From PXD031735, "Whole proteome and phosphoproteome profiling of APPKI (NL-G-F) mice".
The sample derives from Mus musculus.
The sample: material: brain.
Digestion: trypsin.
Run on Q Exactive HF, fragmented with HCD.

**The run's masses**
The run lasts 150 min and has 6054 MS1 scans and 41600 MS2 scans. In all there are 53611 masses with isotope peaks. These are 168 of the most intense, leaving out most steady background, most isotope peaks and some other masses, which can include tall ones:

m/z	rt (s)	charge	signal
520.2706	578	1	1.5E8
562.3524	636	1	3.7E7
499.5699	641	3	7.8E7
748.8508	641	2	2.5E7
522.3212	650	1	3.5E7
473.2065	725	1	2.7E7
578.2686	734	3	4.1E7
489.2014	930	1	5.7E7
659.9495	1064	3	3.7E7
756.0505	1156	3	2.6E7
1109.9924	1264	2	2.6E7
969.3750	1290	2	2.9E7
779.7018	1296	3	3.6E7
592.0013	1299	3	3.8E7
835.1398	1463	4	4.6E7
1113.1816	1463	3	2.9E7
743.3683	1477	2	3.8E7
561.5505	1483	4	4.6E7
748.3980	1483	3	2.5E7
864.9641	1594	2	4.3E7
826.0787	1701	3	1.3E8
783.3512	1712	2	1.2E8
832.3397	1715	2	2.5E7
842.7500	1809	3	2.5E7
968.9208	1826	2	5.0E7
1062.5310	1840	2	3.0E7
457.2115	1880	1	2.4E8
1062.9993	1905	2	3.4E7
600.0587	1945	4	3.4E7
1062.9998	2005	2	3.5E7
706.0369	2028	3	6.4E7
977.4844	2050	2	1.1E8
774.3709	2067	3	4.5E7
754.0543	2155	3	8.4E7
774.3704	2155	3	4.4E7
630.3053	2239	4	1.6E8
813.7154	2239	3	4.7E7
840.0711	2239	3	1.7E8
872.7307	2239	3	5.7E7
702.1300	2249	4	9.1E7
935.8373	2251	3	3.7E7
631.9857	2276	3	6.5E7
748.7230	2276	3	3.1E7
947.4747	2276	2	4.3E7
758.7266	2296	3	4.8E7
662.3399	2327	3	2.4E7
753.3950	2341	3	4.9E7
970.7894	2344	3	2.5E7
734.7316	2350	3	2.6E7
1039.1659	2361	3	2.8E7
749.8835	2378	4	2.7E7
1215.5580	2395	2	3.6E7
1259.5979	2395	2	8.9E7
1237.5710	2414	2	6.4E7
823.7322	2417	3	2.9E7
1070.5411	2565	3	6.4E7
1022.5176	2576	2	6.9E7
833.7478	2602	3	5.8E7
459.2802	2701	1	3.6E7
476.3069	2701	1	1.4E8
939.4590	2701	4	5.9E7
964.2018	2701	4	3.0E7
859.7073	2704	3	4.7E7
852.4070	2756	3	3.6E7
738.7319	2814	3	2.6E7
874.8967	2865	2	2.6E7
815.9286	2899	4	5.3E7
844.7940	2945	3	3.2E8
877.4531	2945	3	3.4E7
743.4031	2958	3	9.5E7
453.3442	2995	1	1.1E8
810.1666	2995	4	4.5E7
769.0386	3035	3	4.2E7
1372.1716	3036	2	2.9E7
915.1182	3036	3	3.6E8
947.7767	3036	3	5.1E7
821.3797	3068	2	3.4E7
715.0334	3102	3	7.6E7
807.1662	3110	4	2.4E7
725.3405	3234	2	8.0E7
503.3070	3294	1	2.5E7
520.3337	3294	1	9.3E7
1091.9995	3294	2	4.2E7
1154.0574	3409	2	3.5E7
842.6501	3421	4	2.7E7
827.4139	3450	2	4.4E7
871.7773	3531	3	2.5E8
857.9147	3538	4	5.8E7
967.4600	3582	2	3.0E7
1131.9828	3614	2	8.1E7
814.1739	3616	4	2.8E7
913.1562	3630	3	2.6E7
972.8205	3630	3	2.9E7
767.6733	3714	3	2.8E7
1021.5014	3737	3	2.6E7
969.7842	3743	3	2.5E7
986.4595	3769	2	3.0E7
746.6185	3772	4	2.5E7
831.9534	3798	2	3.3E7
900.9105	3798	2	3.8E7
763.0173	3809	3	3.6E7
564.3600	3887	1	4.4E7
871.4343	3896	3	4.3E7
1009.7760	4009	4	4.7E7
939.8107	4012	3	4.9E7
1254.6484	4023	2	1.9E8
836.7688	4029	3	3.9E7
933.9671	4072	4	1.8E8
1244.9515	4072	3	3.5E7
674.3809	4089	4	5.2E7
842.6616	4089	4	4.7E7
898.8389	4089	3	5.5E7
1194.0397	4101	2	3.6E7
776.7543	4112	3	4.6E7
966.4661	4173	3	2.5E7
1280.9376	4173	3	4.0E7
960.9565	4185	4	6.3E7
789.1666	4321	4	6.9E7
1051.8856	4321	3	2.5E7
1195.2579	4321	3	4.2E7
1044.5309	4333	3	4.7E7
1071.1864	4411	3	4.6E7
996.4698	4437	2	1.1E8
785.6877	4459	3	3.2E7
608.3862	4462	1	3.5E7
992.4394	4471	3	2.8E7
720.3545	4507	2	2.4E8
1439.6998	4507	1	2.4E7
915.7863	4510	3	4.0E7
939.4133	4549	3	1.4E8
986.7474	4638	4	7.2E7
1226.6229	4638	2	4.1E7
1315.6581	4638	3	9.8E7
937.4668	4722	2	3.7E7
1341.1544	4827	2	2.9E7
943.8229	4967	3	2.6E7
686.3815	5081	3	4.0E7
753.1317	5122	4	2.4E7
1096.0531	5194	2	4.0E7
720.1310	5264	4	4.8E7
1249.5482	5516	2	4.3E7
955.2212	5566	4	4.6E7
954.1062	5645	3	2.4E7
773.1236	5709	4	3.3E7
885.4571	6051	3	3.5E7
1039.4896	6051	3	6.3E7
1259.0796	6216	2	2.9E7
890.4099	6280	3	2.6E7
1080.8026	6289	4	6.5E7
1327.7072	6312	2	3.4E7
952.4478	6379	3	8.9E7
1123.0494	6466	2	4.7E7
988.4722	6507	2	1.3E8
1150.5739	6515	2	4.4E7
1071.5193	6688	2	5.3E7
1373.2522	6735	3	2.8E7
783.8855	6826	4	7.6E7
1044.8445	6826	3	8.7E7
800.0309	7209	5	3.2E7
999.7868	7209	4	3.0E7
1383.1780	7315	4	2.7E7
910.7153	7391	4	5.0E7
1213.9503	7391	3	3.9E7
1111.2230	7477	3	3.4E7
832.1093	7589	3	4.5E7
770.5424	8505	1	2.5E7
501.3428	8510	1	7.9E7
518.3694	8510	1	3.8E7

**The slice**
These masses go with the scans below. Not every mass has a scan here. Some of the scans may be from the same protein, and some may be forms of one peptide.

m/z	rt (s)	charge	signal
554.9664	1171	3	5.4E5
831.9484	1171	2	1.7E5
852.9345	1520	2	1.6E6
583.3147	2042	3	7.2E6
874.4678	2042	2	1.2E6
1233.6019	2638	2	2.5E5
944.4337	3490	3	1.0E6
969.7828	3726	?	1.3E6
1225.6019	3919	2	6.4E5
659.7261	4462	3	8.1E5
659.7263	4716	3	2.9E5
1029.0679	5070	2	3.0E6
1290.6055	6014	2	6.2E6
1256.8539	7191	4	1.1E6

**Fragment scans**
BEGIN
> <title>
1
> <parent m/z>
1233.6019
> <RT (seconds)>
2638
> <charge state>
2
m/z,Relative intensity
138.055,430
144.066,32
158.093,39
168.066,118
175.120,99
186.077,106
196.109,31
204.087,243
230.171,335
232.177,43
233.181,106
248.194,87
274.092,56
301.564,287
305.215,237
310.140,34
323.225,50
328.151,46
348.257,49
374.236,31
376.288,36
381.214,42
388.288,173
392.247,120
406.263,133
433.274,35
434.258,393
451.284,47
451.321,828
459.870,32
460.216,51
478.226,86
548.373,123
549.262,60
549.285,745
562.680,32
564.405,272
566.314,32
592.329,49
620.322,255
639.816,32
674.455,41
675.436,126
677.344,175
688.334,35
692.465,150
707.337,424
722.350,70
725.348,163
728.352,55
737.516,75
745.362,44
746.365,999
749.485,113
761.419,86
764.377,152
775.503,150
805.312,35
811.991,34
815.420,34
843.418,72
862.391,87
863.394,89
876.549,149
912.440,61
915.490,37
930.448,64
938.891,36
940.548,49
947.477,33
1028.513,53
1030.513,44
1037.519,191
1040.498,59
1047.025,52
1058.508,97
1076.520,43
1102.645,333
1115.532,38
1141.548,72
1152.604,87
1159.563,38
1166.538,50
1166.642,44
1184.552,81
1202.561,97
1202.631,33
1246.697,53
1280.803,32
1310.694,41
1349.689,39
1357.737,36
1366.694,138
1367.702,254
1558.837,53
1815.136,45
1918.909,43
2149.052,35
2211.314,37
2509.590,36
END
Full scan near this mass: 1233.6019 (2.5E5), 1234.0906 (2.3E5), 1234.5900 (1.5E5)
Fragment assignments:
ion	m/z
intact tag	305.215
internal-PET-H2O	310.140
internal-PET	328.151
a1	406.263
b1	434.258
y1	451.321
b2	549.285
y2	564.405
a3	592.329
b3	620.322
y3-H2O	674.455
y3-NH3	675.436
b4	677.344
y3	692.465
b5-H2O	746.365
b5	764.377
y4-CH4SO	775.503
b6-H2O	843.418
y5-CH4SO	876.549
b7-H2O	930.448
y5	940.548
b8-H2O	1058.508
b8	1076.520
y7-CH4SO	1102.645
b9-H2O	1115.532
y7	1166.642
b10-H3PO4	1202.561
Assignment: [TMTpro]-EDAGSPSQGS[Phospho]PETM[Oxidation]QLK[TMTpro], tentative; or [TMTpro]-EDAGSPS[Phospho]QGSPETM[Oxidation]QLK[TMTpro], doubtful
The site of the modification is ambiguous.

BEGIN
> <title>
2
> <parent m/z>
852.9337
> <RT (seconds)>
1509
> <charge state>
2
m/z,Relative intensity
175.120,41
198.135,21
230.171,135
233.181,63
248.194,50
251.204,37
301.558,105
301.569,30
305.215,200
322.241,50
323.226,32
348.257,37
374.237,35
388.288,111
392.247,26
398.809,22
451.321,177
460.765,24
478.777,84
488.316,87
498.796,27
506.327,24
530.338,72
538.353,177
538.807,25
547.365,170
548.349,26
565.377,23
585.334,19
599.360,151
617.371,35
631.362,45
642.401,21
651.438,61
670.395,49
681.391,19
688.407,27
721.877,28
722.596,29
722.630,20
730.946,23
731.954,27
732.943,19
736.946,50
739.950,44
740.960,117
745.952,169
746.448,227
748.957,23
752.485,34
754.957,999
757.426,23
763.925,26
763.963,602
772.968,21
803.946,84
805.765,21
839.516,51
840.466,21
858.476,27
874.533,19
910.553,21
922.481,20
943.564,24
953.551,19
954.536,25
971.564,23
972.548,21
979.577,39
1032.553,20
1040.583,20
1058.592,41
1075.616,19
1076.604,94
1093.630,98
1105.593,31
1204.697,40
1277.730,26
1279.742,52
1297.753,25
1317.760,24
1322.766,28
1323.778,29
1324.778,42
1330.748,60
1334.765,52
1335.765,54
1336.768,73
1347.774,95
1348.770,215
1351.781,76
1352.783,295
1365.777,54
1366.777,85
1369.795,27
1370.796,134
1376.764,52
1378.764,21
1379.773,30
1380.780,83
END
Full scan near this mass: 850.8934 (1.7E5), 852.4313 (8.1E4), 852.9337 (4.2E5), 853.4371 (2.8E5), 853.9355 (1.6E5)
Fragment assignments:
ion	m/z
intact tag	305.215
b1	392.247
y1	451.321
b2-H2O	530.338
y2	538.353
b2	548.349
b3-H3PO4	617.371
y3	651.438
b4-H3PO4	688.407
y4	752.485
parent-H3PO4^2	803.946
Assignment: [TMTpro]-SRS[Phospho]AS[Phospho]TISK[TMTpro], tentative; or [TMTpro]-S[Phospho]RS[Phospho]ASTISK[TMTpro], doubtful; or [TMTpro]-S[Phospho]RSAS[Phospho]TISK[TMTpro], doubtful
The site of the modification is ambiguous.

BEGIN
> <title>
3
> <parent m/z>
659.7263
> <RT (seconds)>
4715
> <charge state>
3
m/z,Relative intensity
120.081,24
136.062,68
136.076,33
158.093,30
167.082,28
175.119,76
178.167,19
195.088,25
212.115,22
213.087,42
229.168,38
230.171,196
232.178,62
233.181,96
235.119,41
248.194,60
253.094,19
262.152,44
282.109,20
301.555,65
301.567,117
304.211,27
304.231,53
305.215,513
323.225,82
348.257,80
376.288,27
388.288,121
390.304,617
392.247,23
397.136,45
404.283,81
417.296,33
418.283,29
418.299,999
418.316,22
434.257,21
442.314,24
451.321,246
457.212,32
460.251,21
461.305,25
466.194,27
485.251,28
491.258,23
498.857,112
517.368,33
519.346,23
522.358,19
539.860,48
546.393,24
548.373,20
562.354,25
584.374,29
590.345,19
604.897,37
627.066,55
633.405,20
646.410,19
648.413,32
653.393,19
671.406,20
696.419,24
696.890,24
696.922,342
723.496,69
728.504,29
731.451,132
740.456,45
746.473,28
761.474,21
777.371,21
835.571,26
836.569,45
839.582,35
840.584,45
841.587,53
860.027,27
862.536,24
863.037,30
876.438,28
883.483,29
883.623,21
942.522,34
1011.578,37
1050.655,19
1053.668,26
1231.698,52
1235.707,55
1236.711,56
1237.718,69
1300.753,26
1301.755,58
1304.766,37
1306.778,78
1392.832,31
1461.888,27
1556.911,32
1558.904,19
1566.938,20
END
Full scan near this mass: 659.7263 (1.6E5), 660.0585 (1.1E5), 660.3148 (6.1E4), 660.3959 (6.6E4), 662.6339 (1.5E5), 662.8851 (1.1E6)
Fragment assignments:
ion	m/z
intact tag	305.215
a1	390.304
b1	418.299
y2^2	442.314
y1	451.321
y3^2	498.857
b3-H3PO4	584.374
y5^2	604.897
parent-H3PO4^3	627.066
y6^2	648.413
b4-H3PO4	671.406
y8-H3PO4^2	731.451
b6-H3PO4	883.483
y2	883.623
y8-H3PO4	1461.888
Assignment: [TMTpro]-IPS[Phospho]SPDLK[TMTpro]K[TMTpro], fairly confident; or [TMTpro]-IPSS[Phospho]PDLK[TMTpro]K[TMTpro], doubtful
The site of the modification is ambiguous.

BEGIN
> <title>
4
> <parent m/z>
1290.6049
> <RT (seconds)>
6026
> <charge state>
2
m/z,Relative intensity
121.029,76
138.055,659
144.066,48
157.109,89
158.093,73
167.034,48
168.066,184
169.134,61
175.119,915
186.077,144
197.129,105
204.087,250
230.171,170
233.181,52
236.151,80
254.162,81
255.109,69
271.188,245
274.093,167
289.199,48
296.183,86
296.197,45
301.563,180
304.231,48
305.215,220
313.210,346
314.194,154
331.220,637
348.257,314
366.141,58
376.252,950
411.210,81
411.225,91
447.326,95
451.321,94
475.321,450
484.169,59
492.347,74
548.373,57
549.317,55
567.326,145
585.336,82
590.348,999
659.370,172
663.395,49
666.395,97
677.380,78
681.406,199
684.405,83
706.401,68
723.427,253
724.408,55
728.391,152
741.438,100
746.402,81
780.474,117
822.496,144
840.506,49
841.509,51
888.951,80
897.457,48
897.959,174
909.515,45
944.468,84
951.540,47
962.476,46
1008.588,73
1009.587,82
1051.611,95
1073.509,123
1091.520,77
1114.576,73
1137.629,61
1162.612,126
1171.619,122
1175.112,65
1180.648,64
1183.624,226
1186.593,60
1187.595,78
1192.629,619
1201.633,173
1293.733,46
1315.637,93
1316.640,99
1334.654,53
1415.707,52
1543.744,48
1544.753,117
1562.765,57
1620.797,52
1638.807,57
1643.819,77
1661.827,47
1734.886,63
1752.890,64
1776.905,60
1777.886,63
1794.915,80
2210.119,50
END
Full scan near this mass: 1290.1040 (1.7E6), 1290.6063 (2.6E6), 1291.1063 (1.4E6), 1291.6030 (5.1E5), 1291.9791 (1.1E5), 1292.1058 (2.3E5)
Fragment assignments:
ion	m/z
y1-H2O	157.109
y1-NH3	158.093
y1	175.119
internal-VPV	296.197
intact tag	305.215
y2-H2O	313.210
y2-NH3	314.194
y2	331.220
a1	348.257
b1	376.252
internal-PVVD	411.225
a2	447.326
b2	475.321
internal-PVVDR	567.326
b3	590.348
b4-H2O	659.370
b4	677.380
y6-H2O	723.427
y6-NH3	724.408
y6	741.438
b5-H3PO4	746.402
y7-H2O	822.496
y7	840.506
y7 iso1	841.509
y8-H2O	951.540
Assignment: [TMTpro]-AVDSS[Phospho]S[Phospho]EEIEVEVPVVDRR as its M+1 isotope, fairly confident

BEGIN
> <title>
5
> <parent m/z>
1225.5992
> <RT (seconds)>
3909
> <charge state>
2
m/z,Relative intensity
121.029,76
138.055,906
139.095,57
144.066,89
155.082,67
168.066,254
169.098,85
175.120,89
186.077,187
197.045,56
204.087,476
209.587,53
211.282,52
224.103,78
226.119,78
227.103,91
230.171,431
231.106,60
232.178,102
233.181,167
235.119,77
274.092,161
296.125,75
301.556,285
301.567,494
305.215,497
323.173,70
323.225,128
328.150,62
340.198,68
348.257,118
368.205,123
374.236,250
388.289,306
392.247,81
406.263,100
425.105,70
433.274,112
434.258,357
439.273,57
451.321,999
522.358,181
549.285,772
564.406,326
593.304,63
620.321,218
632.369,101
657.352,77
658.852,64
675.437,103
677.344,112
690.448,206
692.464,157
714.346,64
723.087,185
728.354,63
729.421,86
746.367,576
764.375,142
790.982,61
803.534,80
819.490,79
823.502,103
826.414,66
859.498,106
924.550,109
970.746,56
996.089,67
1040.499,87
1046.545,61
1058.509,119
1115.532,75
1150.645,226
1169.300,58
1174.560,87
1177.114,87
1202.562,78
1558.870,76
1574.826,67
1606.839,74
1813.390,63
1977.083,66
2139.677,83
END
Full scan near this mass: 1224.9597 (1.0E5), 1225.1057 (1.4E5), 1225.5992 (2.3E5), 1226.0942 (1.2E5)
Fragment assignments:
ion	m/z
intact tag	305.215
internal-PET	328.150
a1	406.263
b1	434.258
y1	451.321
b2	549.285
y2	564.406
b3	620.321
y3-NH3	675.437
b4	677.344
y3	692.464
b5-H2O	746.367
b5	764.375
y4	823.502
y5	924.550
b8-H2O	1058.509
b9-H2O	1115.532
y7	1150.645
b10-H3PO4	1202.562
Assignment: [TMTpro]-EDAGSPSQGS[Phospho]PETMQLK[TMTpro], tentative; or [TMTpro]-EDAGS[Phospho]PSQGSPETMQLK[TMTpro], doubtful; or [TMTpro]-EDAGSPS[Phospho]QGSPETMQLK[TMTpro], doubtful
The site of the modification is ambiguous.

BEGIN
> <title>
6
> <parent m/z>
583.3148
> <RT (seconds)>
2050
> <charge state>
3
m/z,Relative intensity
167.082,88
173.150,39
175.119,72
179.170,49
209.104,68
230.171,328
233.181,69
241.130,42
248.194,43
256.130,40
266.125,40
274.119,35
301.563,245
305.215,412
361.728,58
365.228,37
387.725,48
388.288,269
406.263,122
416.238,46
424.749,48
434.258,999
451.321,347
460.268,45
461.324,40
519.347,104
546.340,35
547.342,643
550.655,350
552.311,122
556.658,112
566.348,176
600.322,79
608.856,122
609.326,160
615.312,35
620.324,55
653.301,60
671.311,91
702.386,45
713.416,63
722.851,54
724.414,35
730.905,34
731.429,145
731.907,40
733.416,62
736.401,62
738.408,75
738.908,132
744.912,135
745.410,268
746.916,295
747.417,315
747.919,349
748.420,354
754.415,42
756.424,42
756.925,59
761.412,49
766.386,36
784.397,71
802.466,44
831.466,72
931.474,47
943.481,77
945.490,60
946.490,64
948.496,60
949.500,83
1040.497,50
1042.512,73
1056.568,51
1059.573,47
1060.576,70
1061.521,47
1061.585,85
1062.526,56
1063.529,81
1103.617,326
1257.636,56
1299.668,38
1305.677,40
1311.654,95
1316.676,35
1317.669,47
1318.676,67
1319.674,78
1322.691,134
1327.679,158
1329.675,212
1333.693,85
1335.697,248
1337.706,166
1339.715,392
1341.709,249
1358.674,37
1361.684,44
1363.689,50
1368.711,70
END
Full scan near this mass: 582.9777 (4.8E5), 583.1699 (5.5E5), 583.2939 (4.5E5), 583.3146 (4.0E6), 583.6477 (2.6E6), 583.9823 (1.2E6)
Fragment assignments:
ion	m/z
internal-PSA	256.130
intact tag	305.215
y3^2	361.728
a1	406.263
y5-H3PO4^2	424.749
b1	434.258
y1	451.321
y6-H3PO4^2	460.268
a2	519.347
b2	547.342
parent-H3PO4^3	550.655
y8-H3PO4^2	552.311
y2	566.348
b9-H3PO4^2	600.322
y9-H3PO4^2	608.856
b4-H2O	713.416
b4	731.429
b5	802.466
y8-H3PO4	1103.617
Assignment: [TMTpro]-ELPSAGS[Phospho]RDK[TMTpro], confident

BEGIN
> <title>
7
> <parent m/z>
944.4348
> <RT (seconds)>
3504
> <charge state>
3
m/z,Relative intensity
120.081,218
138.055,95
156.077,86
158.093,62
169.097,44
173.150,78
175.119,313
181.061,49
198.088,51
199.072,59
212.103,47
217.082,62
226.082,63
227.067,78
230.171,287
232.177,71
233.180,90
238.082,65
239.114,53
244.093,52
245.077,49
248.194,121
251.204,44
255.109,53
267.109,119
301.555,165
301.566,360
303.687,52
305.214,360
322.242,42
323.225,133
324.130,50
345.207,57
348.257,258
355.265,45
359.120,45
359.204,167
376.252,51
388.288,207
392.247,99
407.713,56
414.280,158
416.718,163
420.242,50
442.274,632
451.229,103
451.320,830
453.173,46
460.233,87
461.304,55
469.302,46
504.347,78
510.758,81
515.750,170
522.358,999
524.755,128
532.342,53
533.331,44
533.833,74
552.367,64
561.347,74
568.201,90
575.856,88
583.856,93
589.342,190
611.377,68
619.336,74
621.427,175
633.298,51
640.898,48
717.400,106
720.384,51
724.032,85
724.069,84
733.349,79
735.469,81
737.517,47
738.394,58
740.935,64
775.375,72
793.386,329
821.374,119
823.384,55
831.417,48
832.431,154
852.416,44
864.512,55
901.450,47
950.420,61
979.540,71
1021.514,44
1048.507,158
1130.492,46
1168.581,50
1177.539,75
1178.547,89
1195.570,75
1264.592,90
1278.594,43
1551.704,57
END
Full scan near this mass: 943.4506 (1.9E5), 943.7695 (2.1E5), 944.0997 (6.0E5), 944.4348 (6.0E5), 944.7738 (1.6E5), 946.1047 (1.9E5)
Fragment assignments:
ion	m/z
imm(F)	120.081
internal-SE-H2O	199.072
internal-SE	217.082
internal-ED-H2O	227.067
internal-QD	244.093
internal-ED	245.077
intact tag	305.214
internal-DEN	359.120
b3^2	359.204
b4-H2O^2	407.713
a1	414.280
b4^2	416.718
b1	442.274
b5-H2O^2	451.229
y1	451.320
b5^2	460.233
y2-H2O	504.347
b6-H2O^2	515.750
y2	522.358
b6^2	524.755
a2	561.347
b2	589.342
y3	621.427
b8-NH3^2	633.298
b3	717.400
y4	735.469
b4	832.431
y5	864.512
b5-H2O	901.450
y6	979.540
b6	1048.507
b7-NH3	1178.547
b7	1195.570
b8-H2O	1264.592
Assignment: [TMTpro]-HFQDSEFSS[Phospho]SQGEDENVAK[TMTpro] as its M+2 isotope, doubtful; or [TMTpro]-HFQDSEFSSS[Phospho]QGEDENVAK[TMTpro] as its M+2 isotope, doubtful; or [TMTpro]-HFQDSEFS[Phospho]SSQGEDENVAK[TMTpro] as its M+2 isotope, doubtful
The site of the modification is ambiguous.

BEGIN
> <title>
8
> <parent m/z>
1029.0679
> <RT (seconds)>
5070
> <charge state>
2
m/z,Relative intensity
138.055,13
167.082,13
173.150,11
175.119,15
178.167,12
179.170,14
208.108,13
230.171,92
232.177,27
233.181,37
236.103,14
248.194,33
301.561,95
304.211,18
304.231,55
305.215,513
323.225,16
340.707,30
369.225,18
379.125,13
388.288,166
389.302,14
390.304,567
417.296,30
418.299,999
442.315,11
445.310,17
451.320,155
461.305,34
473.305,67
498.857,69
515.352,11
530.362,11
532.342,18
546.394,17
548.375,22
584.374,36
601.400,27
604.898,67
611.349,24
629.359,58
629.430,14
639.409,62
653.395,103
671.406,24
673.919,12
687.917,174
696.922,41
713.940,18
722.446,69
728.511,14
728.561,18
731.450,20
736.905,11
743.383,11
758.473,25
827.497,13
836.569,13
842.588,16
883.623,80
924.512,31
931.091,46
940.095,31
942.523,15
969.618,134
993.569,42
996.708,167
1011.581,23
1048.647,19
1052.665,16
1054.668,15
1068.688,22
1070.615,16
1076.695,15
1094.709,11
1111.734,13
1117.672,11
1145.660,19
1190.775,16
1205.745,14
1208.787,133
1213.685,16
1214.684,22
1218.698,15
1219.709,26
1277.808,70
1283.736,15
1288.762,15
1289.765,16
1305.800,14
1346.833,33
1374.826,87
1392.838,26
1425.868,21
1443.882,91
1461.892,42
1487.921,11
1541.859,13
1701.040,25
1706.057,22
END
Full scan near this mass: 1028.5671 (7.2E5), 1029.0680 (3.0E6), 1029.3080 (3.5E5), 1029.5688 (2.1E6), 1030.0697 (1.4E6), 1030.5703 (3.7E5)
Compared with scan 3, this peptide measures about 79.96 Da heavier. Shared peaks include that scan's b1, y1, y2 and y5^2.
Fragment assignments:
ion	m/z
intact tag	305.215
a1	390.304
b1	418.299
y1	451.320
b2	515.352
internal-LK[TMTpro]	546.394
b3-H3PO4	584.374
y5^2	604.898
y6-H3PO4^2	639.409
internal-PDLK[TMTpro]	758.473
y2	883.623
y3	996.708
y4-NH3	1094.709
y4	1111.734
y5-H2O	1190.775
y5	1208.787
y6-H3PO4	1277.808
y8-H3PO4	1541.859
Assignment: [TMTpro]-IPS[Phospho]S[Phospho]PDLK[TMTpro]K[TMTpro], confident

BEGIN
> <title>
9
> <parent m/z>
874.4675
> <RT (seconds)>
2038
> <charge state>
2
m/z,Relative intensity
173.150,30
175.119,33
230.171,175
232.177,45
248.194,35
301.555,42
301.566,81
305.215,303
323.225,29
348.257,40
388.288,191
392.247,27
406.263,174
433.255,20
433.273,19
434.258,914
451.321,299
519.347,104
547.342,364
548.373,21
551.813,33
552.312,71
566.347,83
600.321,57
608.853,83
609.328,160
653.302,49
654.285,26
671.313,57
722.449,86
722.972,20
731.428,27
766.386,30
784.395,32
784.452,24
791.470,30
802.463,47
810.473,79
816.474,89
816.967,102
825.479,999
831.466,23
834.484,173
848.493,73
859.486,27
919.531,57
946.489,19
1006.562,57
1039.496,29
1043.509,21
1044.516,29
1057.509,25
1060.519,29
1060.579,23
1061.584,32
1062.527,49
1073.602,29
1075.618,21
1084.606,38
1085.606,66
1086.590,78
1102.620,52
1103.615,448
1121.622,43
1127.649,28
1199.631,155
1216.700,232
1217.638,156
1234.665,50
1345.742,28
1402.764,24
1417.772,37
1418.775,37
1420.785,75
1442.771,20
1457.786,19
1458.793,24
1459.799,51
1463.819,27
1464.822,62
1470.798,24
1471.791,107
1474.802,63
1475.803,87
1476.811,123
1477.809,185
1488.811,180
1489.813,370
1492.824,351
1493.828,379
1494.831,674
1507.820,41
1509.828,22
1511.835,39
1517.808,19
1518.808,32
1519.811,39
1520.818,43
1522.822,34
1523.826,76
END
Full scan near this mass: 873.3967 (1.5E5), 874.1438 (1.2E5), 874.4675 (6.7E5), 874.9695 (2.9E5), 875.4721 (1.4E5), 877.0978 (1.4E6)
The same neutral mass as scan 6, at another charge and at about the same time. Shared peaks include scan 6's b1, b2, b4, b5, y1 and y2.
Fragment assignments:
ion	m/z
intact tag	305.215
a1	406.263
b1	434.258
y1	451.321
a2	519.347
b2	547.342
y8-H3PO4^2	552.312
y2	566.347
b9-H3PO4^2	600.321
y9-H3PO4^2	608.853
y3	722.449
b4	731.428
b5-H2O	784.452
y4-H3PO4	791.470
b5	802.463
parent-H3PO4^2	825.479
y5-H3PO4	848.493
b6	859.486
y6-H3PO4	919.531
y7-H3PO4	1006.562
b8-H3PO4	1084.606
y8-H3PO4	1103.615
b9-H3PO4	1199.631
y9-H3PO4	1216.700
Assignment: [TMTpro]-ELPSAGS[Phospho]RDK[TMTpro], confident

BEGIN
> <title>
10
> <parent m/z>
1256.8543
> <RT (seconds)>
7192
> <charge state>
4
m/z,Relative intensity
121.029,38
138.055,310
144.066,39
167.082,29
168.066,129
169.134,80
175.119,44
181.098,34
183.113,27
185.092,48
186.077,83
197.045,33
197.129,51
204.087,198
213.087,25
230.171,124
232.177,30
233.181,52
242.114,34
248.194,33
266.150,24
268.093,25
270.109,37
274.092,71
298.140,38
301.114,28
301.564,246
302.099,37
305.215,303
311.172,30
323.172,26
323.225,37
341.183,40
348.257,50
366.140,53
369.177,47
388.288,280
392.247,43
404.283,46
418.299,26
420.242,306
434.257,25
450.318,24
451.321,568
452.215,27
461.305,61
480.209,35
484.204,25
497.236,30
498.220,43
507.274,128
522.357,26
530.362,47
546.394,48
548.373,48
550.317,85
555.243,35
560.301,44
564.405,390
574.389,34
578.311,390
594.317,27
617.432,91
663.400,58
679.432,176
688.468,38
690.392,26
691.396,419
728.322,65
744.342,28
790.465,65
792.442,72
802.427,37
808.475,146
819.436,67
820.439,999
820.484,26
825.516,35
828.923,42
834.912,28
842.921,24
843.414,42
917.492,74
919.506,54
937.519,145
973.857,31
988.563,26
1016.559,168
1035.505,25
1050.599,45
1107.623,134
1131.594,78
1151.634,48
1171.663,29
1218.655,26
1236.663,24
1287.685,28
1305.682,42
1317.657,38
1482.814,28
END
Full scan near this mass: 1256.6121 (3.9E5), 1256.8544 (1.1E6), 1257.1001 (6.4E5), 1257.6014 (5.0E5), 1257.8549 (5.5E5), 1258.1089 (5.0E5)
Fragment assignments:
ion	m/z
internal-PV-CO	169.134
internal-PV	197.129
internal-NGE	301.114
intact tag	305.215
internal-PVN	311.172
a1	392.247
b1	420.242
y1	451.321
internal-PVNGE	497.236
b2	507.274
internal-K[TMTpro]P	530.362
y2-H2O	546.394
a3	550.317
b3-H2O	560.301
y2	564.405
b3	578.311
internal-ALK[TMTpro]	617.432
a4	663.400
y3	679.432
internal-AALK[TMTpro]	688.468
b4	691.396
y10-NH3^2	744.342
y4-H2O	790.465
a5	792.442
b5-H2O	802.427
y4	808.475
b5	820.439
b6	917.492
y5-H2O	919.506
y5	937.519
a7	988.563
b7	1016.559
y6	1050.599
y7	1107.623
y8-H2O	1218.655
y8	1236.663
y9-H3PO4	1305.682
Assignment: [TMTpro]-DSALEPVNGEVM[Oxidation]DAALK[TMTpro]PS[Phospho]LTTEDEDSTS[Phospho]EGLEEDLK[TMTpro] as its M+1 isotope, doubtful; or [TMTpro]-DSALEPVNGEVM[Oxidation]DAALK[TMTpro]PSLTTEDEDS[Phospho]TS[Phospho]EGLEEDLK[TMTpro] as its M+1 isotope, doubtful; or [TMTpro]-DSALEPVN[Deamidated]GEVM[Oxidation]DAALK[TMTpro]PS[Phospho]LT[Phospho]TEDEDSTSEGLEEDLK[TMTpro], doubtful; or [TMTpro]-DSALEPVNGEVM[Oxidation]DAALK[TMTpro]PSLT[Phospho]TEDEDSTS[Phospho]EGLEEDLK[TMTpro] as its M+1 isotope, doubtful

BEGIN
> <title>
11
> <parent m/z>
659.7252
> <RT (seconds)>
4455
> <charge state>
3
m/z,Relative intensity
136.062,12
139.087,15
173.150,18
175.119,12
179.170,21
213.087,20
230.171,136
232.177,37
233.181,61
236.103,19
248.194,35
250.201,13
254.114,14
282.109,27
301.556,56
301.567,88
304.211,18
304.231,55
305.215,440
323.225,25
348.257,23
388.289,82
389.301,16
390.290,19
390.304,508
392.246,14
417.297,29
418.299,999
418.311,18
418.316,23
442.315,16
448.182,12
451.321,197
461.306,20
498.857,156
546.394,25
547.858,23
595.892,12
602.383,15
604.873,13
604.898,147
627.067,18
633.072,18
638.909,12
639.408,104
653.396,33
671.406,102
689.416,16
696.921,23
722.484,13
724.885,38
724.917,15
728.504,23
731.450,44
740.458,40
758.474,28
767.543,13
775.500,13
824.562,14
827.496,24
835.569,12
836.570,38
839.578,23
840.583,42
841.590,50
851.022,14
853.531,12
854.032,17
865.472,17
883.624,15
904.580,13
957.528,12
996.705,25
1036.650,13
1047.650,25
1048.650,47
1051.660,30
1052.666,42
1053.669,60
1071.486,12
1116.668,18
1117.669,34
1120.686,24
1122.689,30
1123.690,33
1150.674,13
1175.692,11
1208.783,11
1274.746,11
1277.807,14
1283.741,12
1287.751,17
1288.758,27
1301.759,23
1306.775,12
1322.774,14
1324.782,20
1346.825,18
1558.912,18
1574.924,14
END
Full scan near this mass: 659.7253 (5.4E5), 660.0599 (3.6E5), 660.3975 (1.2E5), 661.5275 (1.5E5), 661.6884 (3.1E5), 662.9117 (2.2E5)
Same precursor as scan 3, but 4 min earlier. A modification may sit on another residue here, which would move the fragments between the two sites. Recurring here: that scan's b1, y1, y2, y2^2, y3^2 and y5^2.
Fragment assignments:
ion	m/z
internal-PD	213.087
intact tag	305.215
a1	390.304
b1	418.299
y2^2	442.315
y1	451.321
y3^2	498.857
internal-LK[TMTpro]	546.394
y4-NH3^2	547.858
y5-H2O^2	595.892
b3	602.383
y5^2	604.898
parent-H3PO4^3	627.067
y6-H3PO4^2	639.408
b4-H3PO4	671.406
y8-H3PO4^2	731.450
internal-PDLK[TMTpro]	758.474
y2	883.624
y3	996.705
y5	1208.783
y6-H3PO4	1277.807
Assignment: [TMTpro]-IPSS[Phospho]PDLK[TMTpro]K[TMTpro], confident

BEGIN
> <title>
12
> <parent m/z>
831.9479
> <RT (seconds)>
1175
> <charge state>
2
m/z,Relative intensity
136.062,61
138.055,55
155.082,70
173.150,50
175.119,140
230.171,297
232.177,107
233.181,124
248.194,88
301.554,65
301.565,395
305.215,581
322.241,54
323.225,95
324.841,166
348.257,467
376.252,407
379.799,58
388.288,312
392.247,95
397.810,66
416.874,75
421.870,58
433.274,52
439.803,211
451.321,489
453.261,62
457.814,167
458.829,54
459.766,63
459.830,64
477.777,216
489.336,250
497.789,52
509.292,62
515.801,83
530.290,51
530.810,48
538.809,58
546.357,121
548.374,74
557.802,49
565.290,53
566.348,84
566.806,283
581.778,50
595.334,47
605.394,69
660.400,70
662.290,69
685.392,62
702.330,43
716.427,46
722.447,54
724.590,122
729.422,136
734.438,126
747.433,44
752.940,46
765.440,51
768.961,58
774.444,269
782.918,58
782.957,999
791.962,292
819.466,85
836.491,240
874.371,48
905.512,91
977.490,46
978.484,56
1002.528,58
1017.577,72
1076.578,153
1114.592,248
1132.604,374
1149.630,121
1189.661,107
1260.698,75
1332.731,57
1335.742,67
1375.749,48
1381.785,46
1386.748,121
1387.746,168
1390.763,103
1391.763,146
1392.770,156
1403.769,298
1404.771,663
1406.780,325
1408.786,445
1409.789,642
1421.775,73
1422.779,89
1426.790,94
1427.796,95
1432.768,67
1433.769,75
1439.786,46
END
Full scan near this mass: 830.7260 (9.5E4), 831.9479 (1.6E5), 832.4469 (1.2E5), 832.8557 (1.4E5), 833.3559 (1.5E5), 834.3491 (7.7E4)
Fragment assignments:
ion	m/z
intact tag	305.215
a1	348.257
b1	376.252
y1	451.321
y5-H3PO4^2	453.261
b2	489.336
b3	546.357
b8-H3PO4^2	557.802
y2	566.348
y8-H3PO4^2	595.334
b4	660.400
y3	722.447
b5-H3PO4	729.422
parent-H3PO4^2	782.957
y4-NH3	819.466
y4	836.491
y5-H3PO4	905.512
y7-H3PO4	1076.578
b8-H3PO4	1114.592
y8-H3PO4	1189.661
Assignment: [TMTpro]-ALGNS[Phospho]NRDK[TMTpro], confident

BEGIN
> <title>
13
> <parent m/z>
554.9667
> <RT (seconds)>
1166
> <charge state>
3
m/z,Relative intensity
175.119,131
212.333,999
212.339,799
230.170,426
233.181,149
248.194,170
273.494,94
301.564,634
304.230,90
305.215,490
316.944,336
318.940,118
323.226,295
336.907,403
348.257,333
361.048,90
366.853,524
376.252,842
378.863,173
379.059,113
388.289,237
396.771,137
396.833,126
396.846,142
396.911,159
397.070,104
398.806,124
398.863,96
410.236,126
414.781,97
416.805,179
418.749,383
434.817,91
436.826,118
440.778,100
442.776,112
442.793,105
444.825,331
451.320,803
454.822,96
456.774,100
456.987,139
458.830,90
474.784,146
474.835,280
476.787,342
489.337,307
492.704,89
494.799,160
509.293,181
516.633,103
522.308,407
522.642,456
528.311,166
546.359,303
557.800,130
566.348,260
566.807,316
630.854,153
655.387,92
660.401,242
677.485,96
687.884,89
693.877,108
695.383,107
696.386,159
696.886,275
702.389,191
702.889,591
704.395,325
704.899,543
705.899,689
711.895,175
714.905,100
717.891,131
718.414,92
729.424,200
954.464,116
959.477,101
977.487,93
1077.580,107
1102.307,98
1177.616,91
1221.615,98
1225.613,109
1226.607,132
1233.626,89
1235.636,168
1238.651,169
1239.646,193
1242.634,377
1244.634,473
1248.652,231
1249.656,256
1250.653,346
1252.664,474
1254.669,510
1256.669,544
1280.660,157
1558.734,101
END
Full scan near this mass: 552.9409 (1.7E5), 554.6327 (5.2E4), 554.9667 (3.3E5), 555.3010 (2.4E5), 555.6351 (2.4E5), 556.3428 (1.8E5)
The same neutral mass as scan 12, in a different charge state and at about the same time. Shared peaks include scan 12's b1, b2, b3, b4, y1 and y2.
Fragment assignments:
ion	m/z
intact tag	305.215
a1	348.257
b1	376.252
y4-NH3^2	410.236
y4^2	418.749
y1	451.320
b2	489.337
parent-H3PO4^3	522.308
parent-H3PO4^3 iso1	522.642
b3	546.359
b8-H3PO4^2	557.800
y2	566.348
b4	660.401
b5-H3PO4	729.424
Assignment: [TMTpro]-ALGNS[Phospho]NRDK[TMTpro], confident

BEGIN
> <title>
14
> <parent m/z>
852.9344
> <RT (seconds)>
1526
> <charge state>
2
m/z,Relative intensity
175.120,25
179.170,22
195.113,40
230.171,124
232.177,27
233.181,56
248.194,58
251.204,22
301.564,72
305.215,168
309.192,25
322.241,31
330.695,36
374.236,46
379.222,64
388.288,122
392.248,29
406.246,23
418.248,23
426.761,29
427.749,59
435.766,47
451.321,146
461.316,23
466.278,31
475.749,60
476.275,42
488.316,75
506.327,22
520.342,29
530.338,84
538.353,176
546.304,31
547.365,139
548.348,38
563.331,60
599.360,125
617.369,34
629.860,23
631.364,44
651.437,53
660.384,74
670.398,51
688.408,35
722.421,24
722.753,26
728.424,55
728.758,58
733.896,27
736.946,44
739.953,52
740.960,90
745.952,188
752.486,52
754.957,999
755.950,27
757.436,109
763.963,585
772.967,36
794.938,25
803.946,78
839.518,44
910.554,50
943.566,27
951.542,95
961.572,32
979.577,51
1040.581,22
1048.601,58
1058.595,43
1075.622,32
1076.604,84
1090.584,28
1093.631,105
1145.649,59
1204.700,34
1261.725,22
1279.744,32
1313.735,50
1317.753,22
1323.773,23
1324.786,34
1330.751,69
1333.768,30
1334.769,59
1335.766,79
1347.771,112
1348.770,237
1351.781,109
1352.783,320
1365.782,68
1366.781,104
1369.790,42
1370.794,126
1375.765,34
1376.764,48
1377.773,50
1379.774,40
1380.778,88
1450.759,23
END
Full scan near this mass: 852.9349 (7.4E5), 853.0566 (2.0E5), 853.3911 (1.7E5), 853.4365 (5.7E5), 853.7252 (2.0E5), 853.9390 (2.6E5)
Fragment assignments:
ion	m/z
intact tag	305.215
b1	392.248
y1	451.321
y2-H2O	520.342
b2-H2O	530.338
y2	538.353
b2	548.348
b3-H3PO4	617.369
y3	651.437
b4-H3PO4	688.408
y4	752.486
parent-H3PO4^2	803.946
Assignment: [TMTpro]-SRS[Phospho]AS[Phospho]TISK[TMTpro], tentative; or [TMTpro]-S[Phospho]RS[Phospho]ASTISK[TMTpro], doubtful; or [TMTpro]-S[Phospho]RSAS[Phospho]TISK[TMTpro], doubtful
The site of the modification is ambiguous.

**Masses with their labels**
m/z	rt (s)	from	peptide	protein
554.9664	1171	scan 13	[TMTpro]-ALGNS[Phospho]NRDK[TMTpro]	Cdc42bpb
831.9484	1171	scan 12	[TMTpro]-ALGNS[Phospho]NRDK[TMTpro]	Cdc42bpb
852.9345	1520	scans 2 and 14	[TMTpro]-SRS[Phospho]AS[Phospho]TISK[TMTpro] (site uncertain)	Kcna2
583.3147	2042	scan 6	[TMTpro]-ELPSAGS[Phospho]RDK[TMTpro]	Dnm1l
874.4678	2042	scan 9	[TMTpro]-ELPSAGS[Phospho]RDK[TMTpro]	Dnm1l
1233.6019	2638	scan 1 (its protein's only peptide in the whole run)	[TMTpro]-EDAGSPSQGS[Phospho]PETM[Oxidation]QLK[TMTpro] (site uncertain)	Slc7a6 (rests on one peptide)
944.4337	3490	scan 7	[TMTpro]-HFQDSEFSS[Phospho]SQGEDENVAK[TMTpro] as its M+2 isotope (site uncertain)	Fam169a
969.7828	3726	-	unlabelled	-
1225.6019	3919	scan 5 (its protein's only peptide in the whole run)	[TMTpro]-EDAGSPSQGS[Phospho]PETMQLK[TMTpro] (site uncertain)	Slc7a6 (rests on one peptide)
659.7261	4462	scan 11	[TMTpro]-IPSS[Phospho]PDLK[TMTpro]K[TMTpro]	Kcna2
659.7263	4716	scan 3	[TMTpro]-IPS[Phospho]SPDLK[TMTpro]K[TMTpro] (site uncertain)	Kcna2
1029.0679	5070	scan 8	[TMTpro]-IPS[Phospho]S[Phospho]PDLK[TMTpro]K[TMTpro]	Kcna2
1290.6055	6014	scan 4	[TMTpro]-AVDSS[Phospho]S[Phospho]EEIEVEVPVVDRR as its M+1 isotope	Fam169a
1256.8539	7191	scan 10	[TMTpro]-DSALEPVNGEVM[Oxidation]DAALK[TMTpro]PS[Phospho]LTTEDEDSTS[Phospho]EGLEEDLK[TMTpro] as its M+1 isotope (only a guess)	Fam169a, if the peptide is right

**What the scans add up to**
- Scans 2, 3, 8, 11 and 14: 2 peptides of Potassium voltage-gated channel subfamily A member 2 (Kcna2, P63141). These scans cover residues 438-455 of its 499 residues.
- Scans 4 and 7: 2 peptides of Soluble lamin-associated protein of 75 kDa (Fam169a, Q5XG69). These scans cover residues 339-357 and 627-645 of its 665 residues. Scan 10 may belong here too.